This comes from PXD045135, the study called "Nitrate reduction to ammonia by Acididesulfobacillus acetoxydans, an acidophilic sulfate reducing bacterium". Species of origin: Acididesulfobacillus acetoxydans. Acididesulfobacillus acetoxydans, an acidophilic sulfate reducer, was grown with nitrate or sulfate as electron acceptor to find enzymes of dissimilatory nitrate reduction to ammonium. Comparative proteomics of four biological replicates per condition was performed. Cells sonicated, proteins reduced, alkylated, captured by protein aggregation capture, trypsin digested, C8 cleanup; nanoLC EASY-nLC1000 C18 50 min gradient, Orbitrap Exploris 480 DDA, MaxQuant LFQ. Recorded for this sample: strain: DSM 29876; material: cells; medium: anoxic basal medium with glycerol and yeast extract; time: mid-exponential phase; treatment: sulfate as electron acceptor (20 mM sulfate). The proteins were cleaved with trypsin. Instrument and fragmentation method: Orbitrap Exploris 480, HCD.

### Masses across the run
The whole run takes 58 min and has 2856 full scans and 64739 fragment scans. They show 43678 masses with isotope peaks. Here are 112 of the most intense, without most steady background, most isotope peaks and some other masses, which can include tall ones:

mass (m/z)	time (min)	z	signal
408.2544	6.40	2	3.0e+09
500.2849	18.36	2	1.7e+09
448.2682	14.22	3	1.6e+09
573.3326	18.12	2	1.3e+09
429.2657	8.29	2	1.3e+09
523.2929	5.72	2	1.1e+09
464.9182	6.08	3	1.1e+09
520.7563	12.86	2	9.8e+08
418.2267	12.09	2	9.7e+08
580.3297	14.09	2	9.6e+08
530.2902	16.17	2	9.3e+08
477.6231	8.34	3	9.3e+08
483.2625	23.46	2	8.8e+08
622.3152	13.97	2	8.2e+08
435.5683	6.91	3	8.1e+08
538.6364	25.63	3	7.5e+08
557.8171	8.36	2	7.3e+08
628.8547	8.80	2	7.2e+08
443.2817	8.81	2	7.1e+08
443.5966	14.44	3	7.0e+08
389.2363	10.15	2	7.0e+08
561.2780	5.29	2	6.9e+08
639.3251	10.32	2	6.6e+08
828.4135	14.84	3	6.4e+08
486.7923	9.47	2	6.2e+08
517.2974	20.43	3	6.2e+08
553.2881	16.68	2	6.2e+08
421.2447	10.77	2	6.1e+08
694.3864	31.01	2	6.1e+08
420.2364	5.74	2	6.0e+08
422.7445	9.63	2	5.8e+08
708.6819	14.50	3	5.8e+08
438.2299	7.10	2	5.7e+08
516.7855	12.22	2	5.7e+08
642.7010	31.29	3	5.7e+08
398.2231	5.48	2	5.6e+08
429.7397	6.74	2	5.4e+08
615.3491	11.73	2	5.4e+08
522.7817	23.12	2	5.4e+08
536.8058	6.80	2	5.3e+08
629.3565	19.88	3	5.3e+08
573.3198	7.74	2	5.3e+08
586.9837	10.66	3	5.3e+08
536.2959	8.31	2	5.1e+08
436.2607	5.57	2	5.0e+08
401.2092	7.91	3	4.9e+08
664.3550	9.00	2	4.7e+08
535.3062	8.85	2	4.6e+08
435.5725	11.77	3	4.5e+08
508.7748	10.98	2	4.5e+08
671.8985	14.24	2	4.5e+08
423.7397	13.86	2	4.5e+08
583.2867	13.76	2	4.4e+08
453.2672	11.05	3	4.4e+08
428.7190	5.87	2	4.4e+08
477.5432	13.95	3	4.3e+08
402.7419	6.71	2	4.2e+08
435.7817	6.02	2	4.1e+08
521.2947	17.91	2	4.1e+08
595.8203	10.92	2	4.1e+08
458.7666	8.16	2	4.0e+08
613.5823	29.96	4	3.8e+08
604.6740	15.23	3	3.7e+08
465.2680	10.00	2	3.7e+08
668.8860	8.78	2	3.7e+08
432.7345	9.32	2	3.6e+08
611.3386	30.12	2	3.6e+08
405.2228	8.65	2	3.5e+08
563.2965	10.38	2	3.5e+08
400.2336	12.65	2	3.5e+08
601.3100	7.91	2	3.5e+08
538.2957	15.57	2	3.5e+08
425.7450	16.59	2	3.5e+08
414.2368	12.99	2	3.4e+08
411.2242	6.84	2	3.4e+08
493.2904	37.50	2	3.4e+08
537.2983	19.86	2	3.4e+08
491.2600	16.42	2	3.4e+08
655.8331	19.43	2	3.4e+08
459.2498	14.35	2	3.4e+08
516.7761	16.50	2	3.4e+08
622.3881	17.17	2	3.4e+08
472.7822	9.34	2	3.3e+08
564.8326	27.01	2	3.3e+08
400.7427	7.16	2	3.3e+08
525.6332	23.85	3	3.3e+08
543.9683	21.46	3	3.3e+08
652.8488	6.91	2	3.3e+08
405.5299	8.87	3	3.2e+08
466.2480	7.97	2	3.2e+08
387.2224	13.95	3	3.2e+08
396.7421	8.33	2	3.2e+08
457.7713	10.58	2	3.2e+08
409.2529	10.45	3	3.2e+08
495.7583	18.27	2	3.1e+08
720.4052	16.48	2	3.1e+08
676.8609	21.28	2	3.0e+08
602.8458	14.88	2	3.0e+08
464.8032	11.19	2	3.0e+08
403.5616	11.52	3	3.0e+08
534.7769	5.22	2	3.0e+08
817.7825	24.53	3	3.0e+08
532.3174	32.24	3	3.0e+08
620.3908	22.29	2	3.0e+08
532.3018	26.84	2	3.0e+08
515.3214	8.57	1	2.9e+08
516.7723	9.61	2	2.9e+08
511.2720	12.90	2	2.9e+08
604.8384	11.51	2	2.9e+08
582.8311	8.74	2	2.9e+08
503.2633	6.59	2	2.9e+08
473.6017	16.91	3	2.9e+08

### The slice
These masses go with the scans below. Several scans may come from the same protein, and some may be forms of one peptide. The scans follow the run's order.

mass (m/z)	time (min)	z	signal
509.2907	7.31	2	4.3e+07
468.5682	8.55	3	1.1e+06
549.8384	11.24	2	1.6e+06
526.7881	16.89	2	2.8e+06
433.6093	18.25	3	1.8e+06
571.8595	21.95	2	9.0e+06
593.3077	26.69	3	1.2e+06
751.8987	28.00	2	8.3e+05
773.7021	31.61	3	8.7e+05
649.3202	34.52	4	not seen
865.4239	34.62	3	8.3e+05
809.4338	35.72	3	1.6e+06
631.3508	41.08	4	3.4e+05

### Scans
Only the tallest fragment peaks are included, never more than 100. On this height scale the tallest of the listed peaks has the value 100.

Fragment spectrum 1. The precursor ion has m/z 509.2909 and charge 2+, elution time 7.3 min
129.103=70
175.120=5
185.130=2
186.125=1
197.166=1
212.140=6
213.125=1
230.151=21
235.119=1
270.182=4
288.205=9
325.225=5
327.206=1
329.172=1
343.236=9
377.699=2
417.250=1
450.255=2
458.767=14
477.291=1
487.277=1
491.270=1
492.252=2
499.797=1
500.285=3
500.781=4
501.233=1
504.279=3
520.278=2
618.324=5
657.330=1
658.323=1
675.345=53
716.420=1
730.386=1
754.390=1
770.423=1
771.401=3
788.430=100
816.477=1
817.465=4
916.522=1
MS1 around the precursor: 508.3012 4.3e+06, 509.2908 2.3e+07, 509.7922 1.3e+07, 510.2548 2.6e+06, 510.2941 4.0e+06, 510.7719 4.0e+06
Fragment ions: 175.120 is y1 +R, 288.205 is y2 +I, 417.250 is y3 +E, 504.279 is y4 +S, 618.324 is y5 +N, 675.345 is y6 +G, 788.430 is y7 +L, 916.522 is y8 +K, 458.767 is y8(2+), 230.151 is b2 +TK, 343.236 is b3 +L, 657.330 is y6-H2O, 658.323 is y6-NH3, 329.172 is y6-H2O(2+), 770.423 is y7-H2O, 771.401 is y7-NH3, 450.255 is y8-NH3(2+), 212.140 is b2-H2O, 213.125 is b2-NH3, 325.225 is b3-H2O, 500.285 is precursor-H2O(2+), 500.781 is precursor-NH3(2+)
Possible peptides: {"TKLGNSEIR": 0.99}
Source protein: DNA gyrase subunit B (gyrB, A0A8S0WL58)

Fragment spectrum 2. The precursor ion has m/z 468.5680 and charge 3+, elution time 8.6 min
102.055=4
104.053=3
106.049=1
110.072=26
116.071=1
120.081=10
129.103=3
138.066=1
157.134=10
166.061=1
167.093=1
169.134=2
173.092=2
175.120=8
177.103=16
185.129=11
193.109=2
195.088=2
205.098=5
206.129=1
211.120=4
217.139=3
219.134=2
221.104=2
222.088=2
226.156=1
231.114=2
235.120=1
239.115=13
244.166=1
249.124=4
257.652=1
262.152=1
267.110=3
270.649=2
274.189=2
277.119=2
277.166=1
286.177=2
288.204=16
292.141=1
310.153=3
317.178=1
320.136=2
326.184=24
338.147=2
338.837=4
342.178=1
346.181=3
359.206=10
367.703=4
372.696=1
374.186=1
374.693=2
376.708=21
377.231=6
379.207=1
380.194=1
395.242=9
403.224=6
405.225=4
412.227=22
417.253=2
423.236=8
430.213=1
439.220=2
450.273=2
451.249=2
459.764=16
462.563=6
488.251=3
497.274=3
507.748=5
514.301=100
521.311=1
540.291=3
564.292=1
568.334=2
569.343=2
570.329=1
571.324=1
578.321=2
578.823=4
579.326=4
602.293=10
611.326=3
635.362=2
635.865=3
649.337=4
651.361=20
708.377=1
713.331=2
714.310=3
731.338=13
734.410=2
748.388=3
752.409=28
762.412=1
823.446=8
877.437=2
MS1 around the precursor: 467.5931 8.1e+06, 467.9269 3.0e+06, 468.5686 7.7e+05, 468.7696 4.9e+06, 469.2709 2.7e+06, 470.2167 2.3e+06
Fragment ions: 175.120 is y1 +R, 274.189 is y2 +V, 540.291 is y4 +HE, 270.649 is y4(2+), 611.326 is y5 +A, 748.388 is y6 +H, 374.693 is y6(2+), 877.437 is y7 +E, 439.220 is y7(2+), 507.748 is y8(2+) +H, 338.837 is y8(3+), 564.292 is y9(2+) +I, 277.119 is b2 +EF, 430.213 is y7-H2O(2+), 102.055 is a1, 249.124 is a2, 462.563 is precursor-H2O(3+), 110.072 is imm. H, 120.081 is imm. F
Possible peptides: {"EFIHEHAHEVR": 0.99}
Source protein: DNA gyrase subunit B (gyrB, A0A8S0WL58)
Likely co-fragmented peptide: LATHPELR, 2+, precursor 468.77. Ions: 185.129 is b2, 286.177 is b3, 288.204 is y2, 423.236 is b4, 514.301 is y4, 649.337 is b6, 651.361 is y5, 752.409 is y6, 762.412 is b7, 823.446 is y7

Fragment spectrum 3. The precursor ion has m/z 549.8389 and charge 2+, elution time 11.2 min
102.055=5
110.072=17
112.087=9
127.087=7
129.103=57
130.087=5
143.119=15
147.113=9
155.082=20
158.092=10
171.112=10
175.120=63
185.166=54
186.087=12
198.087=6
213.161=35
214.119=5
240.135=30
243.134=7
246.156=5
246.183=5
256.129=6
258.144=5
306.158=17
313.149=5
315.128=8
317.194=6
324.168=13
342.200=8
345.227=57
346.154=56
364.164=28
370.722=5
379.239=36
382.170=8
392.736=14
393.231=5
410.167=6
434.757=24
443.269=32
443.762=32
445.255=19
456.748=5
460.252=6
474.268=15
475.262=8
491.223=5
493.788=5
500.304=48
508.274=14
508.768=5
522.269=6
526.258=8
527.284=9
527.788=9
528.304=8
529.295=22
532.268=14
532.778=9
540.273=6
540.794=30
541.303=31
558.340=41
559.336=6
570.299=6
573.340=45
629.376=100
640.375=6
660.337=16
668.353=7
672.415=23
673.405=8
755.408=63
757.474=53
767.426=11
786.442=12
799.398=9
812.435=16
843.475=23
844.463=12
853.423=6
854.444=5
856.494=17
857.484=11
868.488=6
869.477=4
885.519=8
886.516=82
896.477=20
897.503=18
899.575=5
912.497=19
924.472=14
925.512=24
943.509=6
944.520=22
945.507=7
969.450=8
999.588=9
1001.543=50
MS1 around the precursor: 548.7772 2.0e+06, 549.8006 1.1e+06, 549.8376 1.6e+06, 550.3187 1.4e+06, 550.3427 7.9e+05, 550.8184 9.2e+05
Fragment ions: 175.120 is y1 +R, 246.156 is y2 +A, 317.194 is y3 +A, 445.255 is y4 +Q, 558.340 is y5 +L, 629.376 is y6 +A, 757.474 is y7 +K, 379.239 is y7(2+), 886.516 is y8 +E, 443.762 is y8(2+), 500.304 is y9(2+) +L, 213.161 is b2 +VL, 342.200 is b3 +E, 158.092 is y1-NH3, 370.722 is y7-NH3(2+), 434.757 is y8-H2O(2+), 185.166 is a2, 102.055 is imm. E, 112.087 is imm. R-NH3
Possible peptides: {"VLEKALQAAR": 0.99}
Source protein: DNA gyrase subunit B (gyrB, A0A8S0WL58)

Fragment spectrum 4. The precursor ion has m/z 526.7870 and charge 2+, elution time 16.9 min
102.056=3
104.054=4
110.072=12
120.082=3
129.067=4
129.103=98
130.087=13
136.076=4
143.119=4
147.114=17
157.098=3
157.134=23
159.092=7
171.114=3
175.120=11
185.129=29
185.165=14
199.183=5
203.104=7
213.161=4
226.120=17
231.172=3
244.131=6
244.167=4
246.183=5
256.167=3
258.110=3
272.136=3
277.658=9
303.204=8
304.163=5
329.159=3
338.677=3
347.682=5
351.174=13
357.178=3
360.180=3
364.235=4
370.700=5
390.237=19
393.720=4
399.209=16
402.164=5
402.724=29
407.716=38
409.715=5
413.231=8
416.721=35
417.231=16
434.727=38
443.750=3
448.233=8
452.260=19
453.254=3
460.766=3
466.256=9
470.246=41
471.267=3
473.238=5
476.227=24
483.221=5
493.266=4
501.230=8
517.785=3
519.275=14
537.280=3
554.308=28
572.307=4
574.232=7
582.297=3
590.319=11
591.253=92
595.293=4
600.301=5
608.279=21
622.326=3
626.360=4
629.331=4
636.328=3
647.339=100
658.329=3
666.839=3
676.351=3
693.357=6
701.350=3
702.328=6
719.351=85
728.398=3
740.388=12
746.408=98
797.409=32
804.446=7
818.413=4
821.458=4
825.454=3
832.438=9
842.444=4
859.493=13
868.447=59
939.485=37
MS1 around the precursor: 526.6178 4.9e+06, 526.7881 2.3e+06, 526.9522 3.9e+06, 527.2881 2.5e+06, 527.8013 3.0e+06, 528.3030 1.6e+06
Fragment ions: 175.120 is y1 +R, 304.163 is y2 +E, 554.308 is y4 +HL, 277.658 is y4(2+), 740.388 is y5 +W, 370.700 is y5(2+), 797.409 is y6 +G, 399.209 is y6(2+), 868.447 is y7 +A, 434.727 is y7(2+), 939.485 is y8 +A, 470.246 is y8(2+), 185.129 is b2 +IA, 256.167 is b3 +A, 636.328 is b6 +GWH, 537.280 is y4-NH3, 157.134 is a2, 517.785 is precursor-H2O(2+), 102.056 is imm. E, 110.072 is imm. H, 159.092 is imm. W
Possible peptides: {"IAAGWHLER": 0.99}
Source protein: Transcription antitermination protein NusB (nusB, A0A8S0XYC6)
Likely co-fragmented peptide: RDGFDKIVGAESGVK, 3+, precursor 526.62. Ions: 147.114 is y1, 246.183 is y2, 272.136 is b2, 303.204 is y3, 329.159 is b3, 390.237 is y4, 476.227 is b4, 590.319 is y6, 591.253 is b5, 647.339 is y7, 719.351 is b6, 746.408 is y8, 832.438 is b7, 859.493 is y9

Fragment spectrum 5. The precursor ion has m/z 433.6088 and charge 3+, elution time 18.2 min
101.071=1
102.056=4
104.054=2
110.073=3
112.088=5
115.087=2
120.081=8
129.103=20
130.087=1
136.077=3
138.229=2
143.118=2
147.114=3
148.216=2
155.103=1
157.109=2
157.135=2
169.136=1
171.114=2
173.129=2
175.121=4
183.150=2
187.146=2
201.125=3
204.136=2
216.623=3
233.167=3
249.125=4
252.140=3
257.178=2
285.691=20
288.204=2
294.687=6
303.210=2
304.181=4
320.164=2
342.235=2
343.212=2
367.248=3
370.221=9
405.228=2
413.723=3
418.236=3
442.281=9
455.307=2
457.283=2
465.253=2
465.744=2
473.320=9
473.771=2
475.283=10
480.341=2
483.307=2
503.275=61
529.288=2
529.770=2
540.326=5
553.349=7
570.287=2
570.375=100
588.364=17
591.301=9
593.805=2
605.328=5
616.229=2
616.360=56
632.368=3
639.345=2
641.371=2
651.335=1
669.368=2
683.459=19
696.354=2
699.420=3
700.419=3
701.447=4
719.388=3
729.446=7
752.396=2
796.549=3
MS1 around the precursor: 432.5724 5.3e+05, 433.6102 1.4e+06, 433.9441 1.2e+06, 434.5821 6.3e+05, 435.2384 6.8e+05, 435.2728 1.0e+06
Fragment ions: 147.114 is y1 +K, 204.136 is y2 +G, 473.320 is y4 +LR, 570.375 is y5 +P, 285.691 is y5(2+), 683.459 is y6 +L, 342.235 is y6(2+), 796.549 is y7 +I, 304.181 is b2 +RF, 216.623 is b3(2+) +Q, 503.275 is b4 +A, 252.140 is b4(2+), 616.360 is b5 +I, 729.446 is b6 +L, 129.103 is y1-H2O, 130.087 is y1-NH3, 343.212 is y3-NH3, 553.349 is y5-NH3, 475.283 is a4, 588.364 is a5, 701.447 is a6, 367.248 is int. PLR, 101.071 is imm. Q, 112.088 is imm. R-NH3, 120.081 is imm. F
Possible peptides: {"RFQAILPLRGK": 0.99}
Source protein: DNA gyrase subunit B (gyrB, A0A8S0WL58)
Likely co-fragmented peptide: RVNLGETLDVGK, 3+, precursor 434.25. Ions: 370.221 is b3, 483.307 is b4, 540.326 is b5, 632.368 is y6, 669.368 is b6

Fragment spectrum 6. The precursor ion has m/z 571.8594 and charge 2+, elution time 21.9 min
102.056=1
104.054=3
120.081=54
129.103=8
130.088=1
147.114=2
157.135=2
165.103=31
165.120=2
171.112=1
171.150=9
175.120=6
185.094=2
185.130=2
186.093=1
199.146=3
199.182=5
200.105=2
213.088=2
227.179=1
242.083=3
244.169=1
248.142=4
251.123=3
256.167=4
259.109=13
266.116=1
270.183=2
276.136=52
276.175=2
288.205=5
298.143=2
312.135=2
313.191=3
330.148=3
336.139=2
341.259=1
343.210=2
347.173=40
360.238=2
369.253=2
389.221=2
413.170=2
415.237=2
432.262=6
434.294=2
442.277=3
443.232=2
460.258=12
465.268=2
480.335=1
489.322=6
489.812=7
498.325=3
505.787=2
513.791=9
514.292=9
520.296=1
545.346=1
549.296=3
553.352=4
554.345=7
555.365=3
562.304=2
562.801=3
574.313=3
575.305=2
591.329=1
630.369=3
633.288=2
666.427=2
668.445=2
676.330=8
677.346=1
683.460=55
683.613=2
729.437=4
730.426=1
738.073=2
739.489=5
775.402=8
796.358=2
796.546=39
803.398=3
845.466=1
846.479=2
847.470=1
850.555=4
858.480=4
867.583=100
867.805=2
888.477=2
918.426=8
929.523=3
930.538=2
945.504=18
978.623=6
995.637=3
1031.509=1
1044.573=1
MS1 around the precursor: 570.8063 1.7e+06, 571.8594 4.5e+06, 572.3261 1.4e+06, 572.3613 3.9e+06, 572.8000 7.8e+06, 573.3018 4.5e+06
Relative to scan 5, the neutral mass is about 156.10 Da lighter. Recurring here: scan 5's y1, y6 and y7. Moved by the same mass: that scan's b4 to 347.173 (b3 here), b5 to 460.258 (b4 here).
Fragment ions: 147.114 is y1 +K, 360.238 is y3 +RG, 683.460 is y6 +LPL, 796.546 is y7 +I, 867.583 is y8 +A, 434.294 is y8(2+), 995.637 is y9 +Q, 498.325 is y9(2+), 276.136 is b2 +FQ, 347.173 is b3 +A, 460.258 is b4 +I, 129.103 is y1-H2O, 130.088 is y1-NH3, 343.210 is y3-NH3, 553.352 is y5-NH3, 666.427 is y6-NH3, 850.555 is y8-NH3, 978.623 is y9-NH3, 489.812 is y9-NH3(2+), 259.109 is b2-NH3, 330.148 is b3-NH3, 443.232 is b4-NH3, 248.142 is a2, 432.262 is a4, 157.135 is int. AI-CO, 185.130 is int. AI, 199.182 is int. IL-CO, 200.105 is int. QA, 227.179 is int. IL, 313.191 is int. QAI, 480.335 is int. LPLR, 120.081 is imm. F
Possible peptides: {"FQAILPLRGK": 0.99}
Source protein: DNA gyrase subunit B (gyrB, A0A8S0WL58)
Likely co-fragmented peptide: VVGLVTDGDLR, 2+, precursor 572.33. Ions: 175.120 is y1, 199.146 is b2, 256.167 is b3, 288.205 is y2, 369.253 is b4, 676.330 is y6, 775.402 is y7, 945.504 is y9, 1044.573 is y10

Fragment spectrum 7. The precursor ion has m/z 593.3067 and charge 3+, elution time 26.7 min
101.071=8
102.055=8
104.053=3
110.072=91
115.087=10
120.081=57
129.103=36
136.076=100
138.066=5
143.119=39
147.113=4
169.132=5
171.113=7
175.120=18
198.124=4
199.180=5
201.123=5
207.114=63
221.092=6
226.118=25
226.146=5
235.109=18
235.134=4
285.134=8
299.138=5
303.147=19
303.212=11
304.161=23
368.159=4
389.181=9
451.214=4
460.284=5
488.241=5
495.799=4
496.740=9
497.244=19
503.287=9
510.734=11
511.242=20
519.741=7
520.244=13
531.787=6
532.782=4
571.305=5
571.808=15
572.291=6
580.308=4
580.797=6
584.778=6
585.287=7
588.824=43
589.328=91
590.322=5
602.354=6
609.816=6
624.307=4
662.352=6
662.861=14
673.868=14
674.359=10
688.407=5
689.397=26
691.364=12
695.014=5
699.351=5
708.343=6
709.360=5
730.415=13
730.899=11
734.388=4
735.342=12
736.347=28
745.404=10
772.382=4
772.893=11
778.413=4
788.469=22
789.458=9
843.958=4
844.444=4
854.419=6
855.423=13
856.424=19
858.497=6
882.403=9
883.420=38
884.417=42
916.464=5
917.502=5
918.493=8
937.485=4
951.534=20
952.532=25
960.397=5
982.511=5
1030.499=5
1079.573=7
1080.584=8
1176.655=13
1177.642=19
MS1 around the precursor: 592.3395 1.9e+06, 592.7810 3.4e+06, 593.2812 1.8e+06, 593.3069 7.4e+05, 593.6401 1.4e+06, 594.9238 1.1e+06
Fragment ions: 175.120 is y1 +R, 303.212 is y2 +K, 503.287 is y4 +AE, 602.354 is y5 +V, 689.397 is y6 +S, 788.469 is y7 +V, 951.534 is y8 +Y, 1079.573 is y9 +Q, 1176.655 is y10 +P, 588.824 is y10(2+), 662.352 is y11(2+) +F, 235.109 is b2 +AY, 531.787 is y9-NH3(2+), 580.308 is y10-NH3(2+), 207.114 is a2, 368.159 is int. YGF, 389.181 is int. PQY, 101.071 is imm. Q, 102.055 is imm. E, 120.081 is imm. F, 136.076 is imm. Y, 1080.584 is y9 iso1
Possible peptides: {"AYYGFPQYVSVAEKR": 0.99}
Source protein: Zinc finger SWIM-type profile (DEACI_1880, A0A8S0XWS4)

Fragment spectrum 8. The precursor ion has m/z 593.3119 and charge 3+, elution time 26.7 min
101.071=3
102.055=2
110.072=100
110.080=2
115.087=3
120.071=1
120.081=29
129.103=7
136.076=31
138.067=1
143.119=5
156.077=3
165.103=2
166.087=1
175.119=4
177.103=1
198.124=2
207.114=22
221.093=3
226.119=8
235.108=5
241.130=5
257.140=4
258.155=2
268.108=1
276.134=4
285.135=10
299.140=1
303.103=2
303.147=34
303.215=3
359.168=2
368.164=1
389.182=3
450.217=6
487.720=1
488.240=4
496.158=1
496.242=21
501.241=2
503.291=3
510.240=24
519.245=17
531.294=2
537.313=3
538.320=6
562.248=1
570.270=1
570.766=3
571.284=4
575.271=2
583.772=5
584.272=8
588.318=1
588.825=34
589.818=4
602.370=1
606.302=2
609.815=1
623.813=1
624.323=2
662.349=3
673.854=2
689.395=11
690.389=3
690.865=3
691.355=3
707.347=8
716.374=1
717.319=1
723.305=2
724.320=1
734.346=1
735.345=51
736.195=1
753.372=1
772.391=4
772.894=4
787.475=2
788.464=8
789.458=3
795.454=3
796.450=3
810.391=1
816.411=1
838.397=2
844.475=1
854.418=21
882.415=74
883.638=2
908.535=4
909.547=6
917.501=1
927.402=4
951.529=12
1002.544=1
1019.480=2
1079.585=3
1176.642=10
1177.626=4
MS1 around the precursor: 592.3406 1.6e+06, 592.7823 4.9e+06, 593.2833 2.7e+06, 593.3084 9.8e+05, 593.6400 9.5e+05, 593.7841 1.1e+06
Same precursor as scan 7 and at about the same time. The peaks in common include that scan's y2, y4, y6, y7, y8, y9, y10 and y10(2+).
Fragment ions: 175.119 is y1 +R, 303.215 is y2 +K, 503.291 is y4 +AE, 602.370 is y5 +V, 689.395 is y6 +S, 788.464 is y7 +V, 951.529 is y8 +Y, 1079.585 is y9 +Q, 1176.642 is y10 +P, 588.825 is y10(2+), 690.865 is y12(2+) +GF, 235.108 is b2 +AY, 531.294 is y9-H2O(2+), 207.114 is a2, 368.164 is int. YGF, 389.182 is int. PQY, 101.071 is imm. Q, 102.055 is imm. E, 120.081 is imm. F, 136.076 is imm. Y
Possible peptides: {"AYYGFPQYVSVAEKR": 0.90}
Source protein: Zinc finger SWIM-type profile (DEACI_1880, A0A8S0XWS4)

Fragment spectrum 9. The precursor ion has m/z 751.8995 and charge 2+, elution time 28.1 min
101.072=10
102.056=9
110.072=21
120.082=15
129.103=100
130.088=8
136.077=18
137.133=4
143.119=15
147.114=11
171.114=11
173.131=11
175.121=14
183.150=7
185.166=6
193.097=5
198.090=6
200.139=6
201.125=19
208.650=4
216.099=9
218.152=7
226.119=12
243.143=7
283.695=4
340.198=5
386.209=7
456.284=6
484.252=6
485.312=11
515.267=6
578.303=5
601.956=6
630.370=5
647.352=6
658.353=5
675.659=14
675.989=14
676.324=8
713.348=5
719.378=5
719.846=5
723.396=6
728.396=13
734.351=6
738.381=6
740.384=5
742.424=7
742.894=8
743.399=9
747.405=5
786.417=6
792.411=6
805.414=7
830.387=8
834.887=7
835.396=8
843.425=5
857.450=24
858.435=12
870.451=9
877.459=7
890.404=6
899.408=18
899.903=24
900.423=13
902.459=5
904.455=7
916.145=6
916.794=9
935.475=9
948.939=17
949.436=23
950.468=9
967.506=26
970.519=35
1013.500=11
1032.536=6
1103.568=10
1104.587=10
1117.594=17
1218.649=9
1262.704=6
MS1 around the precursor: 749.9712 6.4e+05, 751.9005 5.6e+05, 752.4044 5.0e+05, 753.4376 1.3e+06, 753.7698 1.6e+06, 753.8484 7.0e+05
Fragment ions: 147.114 is y1 +K, 218.152 is y2 +A, 485.312 is y5 +PAV, 728.396 is y7 +EN, 857.450 is y8 +E, 970.519 is y9 +L, 1117.594 is y10 +F, 1218.649 is y11 +T, 723.396 is y13(2+) +LN, 171.114 is b2 +GL, 386.209 is b4 +NT, 904.455 is b8, 129.103 is y1-H2O, 130.088 is y1-NH3, 200.139 is y2-H2O, 201.125 is y2-NH3, 515.267 is b5-H2O, 143.119 is a2, 742.894 is precursor-H2O(2+), 743.399 is precursor-NH3(2+), 102.056 is imm. E, 120.082 is imm. F
Possible peptides: {"GLNTFLEENPAVAK": 0.99}
Source protein: DNA gyrase subunit B (gyrB, A0A8S0WL58)

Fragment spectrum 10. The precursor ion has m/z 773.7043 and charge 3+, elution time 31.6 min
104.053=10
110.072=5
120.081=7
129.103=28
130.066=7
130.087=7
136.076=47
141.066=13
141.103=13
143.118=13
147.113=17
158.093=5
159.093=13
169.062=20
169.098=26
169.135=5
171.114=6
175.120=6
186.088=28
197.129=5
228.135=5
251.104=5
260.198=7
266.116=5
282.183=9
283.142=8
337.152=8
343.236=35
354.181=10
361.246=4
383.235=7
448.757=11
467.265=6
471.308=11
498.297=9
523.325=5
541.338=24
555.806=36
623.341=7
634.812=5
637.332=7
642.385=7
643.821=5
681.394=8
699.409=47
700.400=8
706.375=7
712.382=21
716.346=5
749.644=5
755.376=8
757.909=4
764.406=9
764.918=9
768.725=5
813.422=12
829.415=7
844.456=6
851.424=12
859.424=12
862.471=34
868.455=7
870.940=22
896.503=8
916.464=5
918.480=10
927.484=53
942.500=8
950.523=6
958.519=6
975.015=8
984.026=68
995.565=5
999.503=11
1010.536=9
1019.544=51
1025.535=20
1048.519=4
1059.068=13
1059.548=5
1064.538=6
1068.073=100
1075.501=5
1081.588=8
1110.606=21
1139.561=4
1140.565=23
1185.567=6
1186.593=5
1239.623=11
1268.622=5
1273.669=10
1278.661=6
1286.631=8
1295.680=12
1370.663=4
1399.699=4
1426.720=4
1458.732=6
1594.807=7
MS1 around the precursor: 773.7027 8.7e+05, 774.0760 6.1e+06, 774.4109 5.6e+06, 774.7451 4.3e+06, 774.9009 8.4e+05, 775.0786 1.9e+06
Fragment ions: 175.120 is y1 +R, 471.308 is y4 +PAK, 1048.519 is y9, 851.424 is y14(2+), 171.114 is b2 +GL, 228.135 is b3 +G, 158.093 is y1-NH3, 1458.732 is y12-NH3, 143.118 is a2, 104.053 is imm. M, 159.093 is imm. W
Possible peptides: {"GLGEM(+15.99)NPEQLWETTMDPAKR": 0.75, "GLGEMNPEQLWETTM(+15.99)DPAKR": 0.15}
Source protein: DNA gyrase subunit B (gyrB, A0A8S0WL58)
Likely co-fragmented peptide: ANPALLDRVMVDYYGTPTPVK, 3+, precursor 774.08. Ions: 147.113 is y1, 186.088 is b2, 283.142 is b3, 343.236 is y3, 354.181 is b4, 467.265 is b5, 541.338 is y5, 642.385 is y6, 699.409 is y7, 862.471 is y8, 1025.535 is y9, 1081.588 is b10, 1140.565 is y10, 1295.680 is b12

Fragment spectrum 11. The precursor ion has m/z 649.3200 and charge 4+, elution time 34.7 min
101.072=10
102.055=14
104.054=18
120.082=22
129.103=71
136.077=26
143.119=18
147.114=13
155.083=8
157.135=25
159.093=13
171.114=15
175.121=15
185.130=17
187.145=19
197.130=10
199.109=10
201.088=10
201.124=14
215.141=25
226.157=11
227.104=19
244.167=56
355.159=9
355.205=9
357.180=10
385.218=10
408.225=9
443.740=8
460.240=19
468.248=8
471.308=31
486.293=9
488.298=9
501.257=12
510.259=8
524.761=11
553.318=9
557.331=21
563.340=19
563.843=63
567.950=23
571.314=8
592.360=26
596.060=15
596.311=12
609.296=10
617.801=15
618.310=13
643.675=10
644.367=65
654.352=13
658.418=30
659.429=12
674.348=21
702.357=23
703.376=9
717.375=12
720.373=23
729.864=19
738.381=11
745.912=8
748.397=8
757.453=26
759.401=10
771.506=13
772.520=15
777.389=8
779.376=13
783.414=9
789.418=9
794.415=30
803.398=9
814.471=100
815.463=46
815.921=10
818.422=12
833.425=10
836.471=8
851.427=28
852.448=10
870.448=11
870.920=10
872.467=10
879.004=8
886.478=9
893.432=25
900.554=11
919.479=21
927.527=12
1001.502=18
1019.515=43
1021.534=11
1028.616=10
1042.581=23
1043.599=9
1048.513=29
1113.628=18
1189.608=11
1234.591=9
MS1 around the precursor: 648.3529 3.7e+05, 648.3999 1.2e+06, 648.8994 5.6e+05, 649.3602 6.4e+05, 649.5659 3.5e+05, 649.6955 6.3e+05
Fragment ions: 175.121 is y1 +R, 471.308 is y4 +PAK, 717.375 is y6 +MD, 818.422 is y7 +T, 919.479 is y8 +T, 460.240 is y8(2+), 1048.513 is y9 +E, 524.761 is y9(2+), 1234.591 is y10 +W, 617.801 is y10(2+), 674.348 is y11(2+) +L, 738.381 is y12(2+) +Q, 851.427 is y14(2+) +PE, 567.950 is y14(3+), 779.376 is b7, 893.432 is b8 +N, 609.296 is y10-NH3(2+), 729.864 is y12-NH3(2+), 357.180 is int. GLGE, 468.248 is int. PEQL, 101.072 is imm. Q, 102.055 is imm. E, 104.054 is imm. M, 136.077 is imm. Y, 159.093 is imm. W
Possible peptides: {"YKGLGEMNPEQLWETTMDPAKR": 0.99}
Source protein: DNA gyrase subunit B (gyrB, A0A8S0WL58)
Likely co-fragmented peptide: ELKTM(+15.99)TLADLGLSALEPK, 3+, precursor 649.36. Ions: 147.114 is y1, 244.167 is y2, 486.293 is y4, 557.331 is y5, 644.367 is y6, 757.453 is y7, 814.471 is y8, 1019.515 is b9, 1042.581 is y10, 1113.628 is y11

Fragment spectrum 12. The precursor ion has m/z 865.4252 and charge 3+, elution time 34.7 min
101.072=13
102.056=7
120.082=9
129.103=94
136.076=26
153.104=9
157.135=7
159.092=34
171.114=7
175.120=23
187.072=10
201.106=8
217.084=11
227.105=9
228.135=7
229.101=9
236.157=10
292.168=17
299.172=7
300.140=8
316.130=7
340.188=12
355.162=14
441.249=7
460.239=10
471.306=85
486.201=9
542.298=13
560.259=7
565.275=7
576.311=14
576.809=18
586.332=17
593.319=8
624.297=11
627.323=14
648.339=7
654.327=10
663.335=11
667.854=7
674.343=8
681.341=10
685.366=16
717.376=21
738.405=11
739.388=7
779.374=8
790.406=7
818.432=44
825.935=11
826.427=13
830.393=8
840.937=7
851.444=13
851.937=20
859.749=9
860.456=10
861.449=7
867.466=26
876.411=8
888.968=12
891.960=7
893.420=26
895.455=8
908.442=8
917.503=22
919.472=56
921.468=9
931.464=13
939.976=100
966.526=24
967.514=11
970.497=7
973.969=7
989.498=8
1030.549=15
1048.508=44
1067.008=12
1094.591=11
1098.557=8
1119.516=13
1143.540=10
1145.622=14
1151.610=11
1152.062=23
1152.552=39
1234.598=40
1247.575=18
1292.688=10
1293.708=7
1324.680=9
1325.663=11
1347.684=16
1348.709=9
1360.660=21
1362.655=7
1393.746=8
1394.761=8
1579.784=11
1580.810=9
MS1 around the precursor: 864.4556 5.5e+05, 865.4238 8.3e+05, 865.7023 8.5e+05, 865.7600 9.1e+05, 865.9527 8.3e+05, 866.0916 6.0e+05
Same neutral mass as scan 11, at another charge and at about the same time. The peaks in common include that scan's y4, y6, y7, y8, y8(2+), y9, y10 and y11(2+).
Fragment ions: 175.120 is y1 +R, 471.306 is y4 +PAK, 236.157 is y4(2+), 586.332 is y5 +D, 717.376 is y6 +M, 818.432 is y7 +T, 919.472 is y8 +T, 460.239 is y8(2+), 1048.508 is y9 +E, 1234.598 is y10 +W, 1347.684 is y11 +L, 674.343 is y11(2+), 908.442 is y15(2+), 973.969 is y16(2+) +M, 1067.008 is y18(2+) +GE, 1152.062 is y20(2+) +GL, 292.168 is b2 +YK, 648.339 is b6, 779.374 is b7 +M, 893.420 is b8 +N, 1119.516 is b10 +PE, 560.259 is b10(2+), 1247.575 is b11 +Q, 624.297 is b11(2+), 1360.660 is b12 +L, 1143.540 is y20-NH3(2+), 876.411 is b8-NH3, 859.749 is precursor-NH3(3+), 228.135 is int. GLG, 355.162 is int. PEQ, 654.327 is int. PEQLW, 101.072 is imm. Q, 102.056 is imm. E, 136.076 is imm. Y, 159.092 is imm. W
Possible peptides: {"YKGLGEMNPEQLWETTMDPAKR": 0.99}
Source protein: DNA gyrase subunit B (gyrB, A0A8S0WL58)
Likely co-fragmented peptide: KAGPSTPVEVQGLSEVPMAGETFDIVSDEKLAR, 4+, precursor 865.20. Ions: 441.249 is b5, 542.298 is b6, 867.466 is b9, 966.526 is b10, 1094.591 is b11, 1145.622 is y10, 1151.610 is b12, 1292.688 is y11, 1393.746 is y12

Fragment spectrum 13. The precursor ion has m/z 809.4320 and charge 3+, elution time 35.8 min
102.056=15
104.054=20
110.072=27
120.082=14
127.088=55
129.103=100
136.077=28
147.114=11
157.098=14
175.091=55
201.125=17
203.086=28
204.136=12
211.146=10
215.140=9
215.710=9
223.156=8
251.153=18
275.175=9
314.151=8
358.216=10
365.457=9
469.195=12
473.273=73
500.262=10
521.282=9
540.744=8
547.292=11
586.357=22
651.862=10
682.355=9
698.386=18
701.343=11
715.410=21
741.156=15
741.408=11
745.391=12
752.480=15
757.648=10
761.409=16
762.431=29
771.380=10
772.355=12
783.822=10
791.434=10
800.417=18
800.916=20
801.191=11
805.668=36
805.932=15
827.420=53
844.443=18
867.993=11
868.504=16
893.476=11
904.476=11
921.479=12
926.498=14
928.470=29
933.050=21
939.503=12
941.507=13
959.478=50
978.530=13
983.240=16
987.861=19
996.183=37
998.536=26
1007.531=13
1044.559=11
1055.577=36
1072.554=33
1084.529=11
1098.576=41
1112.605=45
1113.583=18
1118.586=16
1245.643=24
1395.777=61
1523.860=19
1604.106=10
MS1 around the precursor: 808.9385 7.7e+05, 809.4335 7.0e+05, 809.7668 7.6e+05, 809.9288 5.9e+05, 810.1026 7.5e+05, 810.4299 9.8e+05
Fragment ions: 147.114 is y1 +K, 204.136 is y2 +G, 275.175 is y3 +A, 473.273 is y5 +PT, 586.357 is y6 +L, 715.410 is y7 +E, 844.443 is y8 +E, 959.478 is y9 +D, 1072.554 is y10 +L, 1395.777 is y13 +PLL, 698.386 is y13(2+), 1523.860 is y14 +K, 762.431 is y14(2+), 868.504 is y16(2+) +LV, 933.050 is y17(2+) +E, 998.536 is y18(2+) +M, 1055.577 is y20(2+) +GG, 1112.605 is y21(2+) +N, 203.086 is b2 +AM, 129.103 is y1-H2O, 827.420 is y8-NH3, 175.091 is a2, 211.146 is int. PL, 102.056 is imm. E, 104.054 is imm. M
Possible peptides: {"AMNGGMELVKPLLLDEELPTAGK": 0.99}
Source protein: Dimethylamine corrinoid protein 1 (DEACI_1254, A0A8S0WWY6)

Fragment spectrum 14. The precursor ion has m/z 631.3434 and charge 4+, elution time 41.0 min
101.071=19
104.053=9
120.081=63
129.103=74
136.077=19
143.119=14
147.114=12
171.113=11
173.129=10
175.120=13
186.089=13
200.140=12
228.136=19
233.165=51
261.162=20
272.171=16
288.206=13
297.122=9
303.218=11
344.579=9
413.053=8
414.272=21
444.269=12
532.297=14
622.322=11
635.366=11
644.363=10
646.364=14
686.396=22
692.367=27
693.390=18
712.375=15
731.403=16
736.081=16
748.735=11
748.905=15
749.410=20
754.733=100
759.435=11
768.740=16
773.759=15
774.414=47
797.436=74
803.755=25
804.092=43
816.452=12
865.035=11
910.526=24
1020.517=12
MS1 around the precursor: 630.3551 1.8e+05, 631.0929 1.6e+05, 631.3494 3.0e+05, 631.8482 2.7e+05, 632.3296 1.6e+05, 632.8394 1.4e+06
Fragment ions: 147.114 is y1 +K, 303.218 is y2 +R, 646.364 is y5 +VED, 759.435 is y6 +L, 444.269 is y7(2+) +K, 693.390 is y12(2+), 816.452 is y14(2+) +FV, 754.733 is y21(3+), 803.755 is y22(3+) +F, 261.162 is b2 +LF, 129.103 is y1-H2O, 233.165 is a2, 120.081 is imm. F, 804.092 is y22(3+) iso1
Possible peptides: {"LFGGDDSAKFVNGVLDKLVEDRK": 0.90}
Source protein: Transcription antitermination protein NusB (nusB, A0A8S0XYC6)
Likely co-fragmented peptide: GAVANLVEKVFQENIIM(+15.99)VHPAVK, 4+, precursor 631.36. Ions: 228.136 is b3, 414.272 is y4, 797.436 is y7, 910.526 is y8

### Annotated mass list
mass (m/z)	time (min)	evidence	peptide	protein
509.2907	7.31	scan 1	TKLGNSEIR	gyrB
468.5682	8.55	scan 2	EFIHEHAHEVR	gyrB
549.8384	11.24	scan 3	VLEKALQAAR	gyrB
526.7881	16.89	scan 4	IAAGWHLER	nusB
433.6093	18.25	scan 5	RFQAILPLRGK	gyrB
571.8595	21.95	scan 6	FQAILPLRGK	gyrB
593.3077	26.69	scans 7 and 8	AYYGFPQYVSVAEKR	Zinc finger SWIM-type profile (A0A8S0XWS4)
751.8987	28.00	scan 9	GLNTFLEENPAVAK	gyrB
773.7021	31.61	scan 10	GLGEM(+15.99)NPEQLWETTMDPAKR (site uncertain)	gyrB
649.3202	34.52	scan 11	YKGLGEMNPEQLWETTMDPAKR	gyrB
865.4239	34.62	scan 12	YKGLGEMNPEQLWETTMDPAKR	gyrB
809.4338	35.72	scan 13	AMNGGMELVKPLLLDEELPTAGK	Dimethylamine corrinoid protein 1 (A0A8S0WWY6)
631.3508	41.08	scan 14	LFGGDDSAKFVNGVLDKLVEDRK	nusB

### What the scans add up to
- Scans 1, 2, 3, 5, 6, 9, 10, 11 and 12: 8 peptides of DNA gyrase subunit B (gyrB, A0A8S0WL58). These scans cover residues 379-387, 397-410, 412-421, 480-490, 609-630 and 660-670 of its 674 residues.
- Scans 4 and 14: 2 peptides of Transcription antitermination protein NusB (nusB, A0A8S0XYC6). These scans cover residues 68-76 and 113-135 of its 135 residues.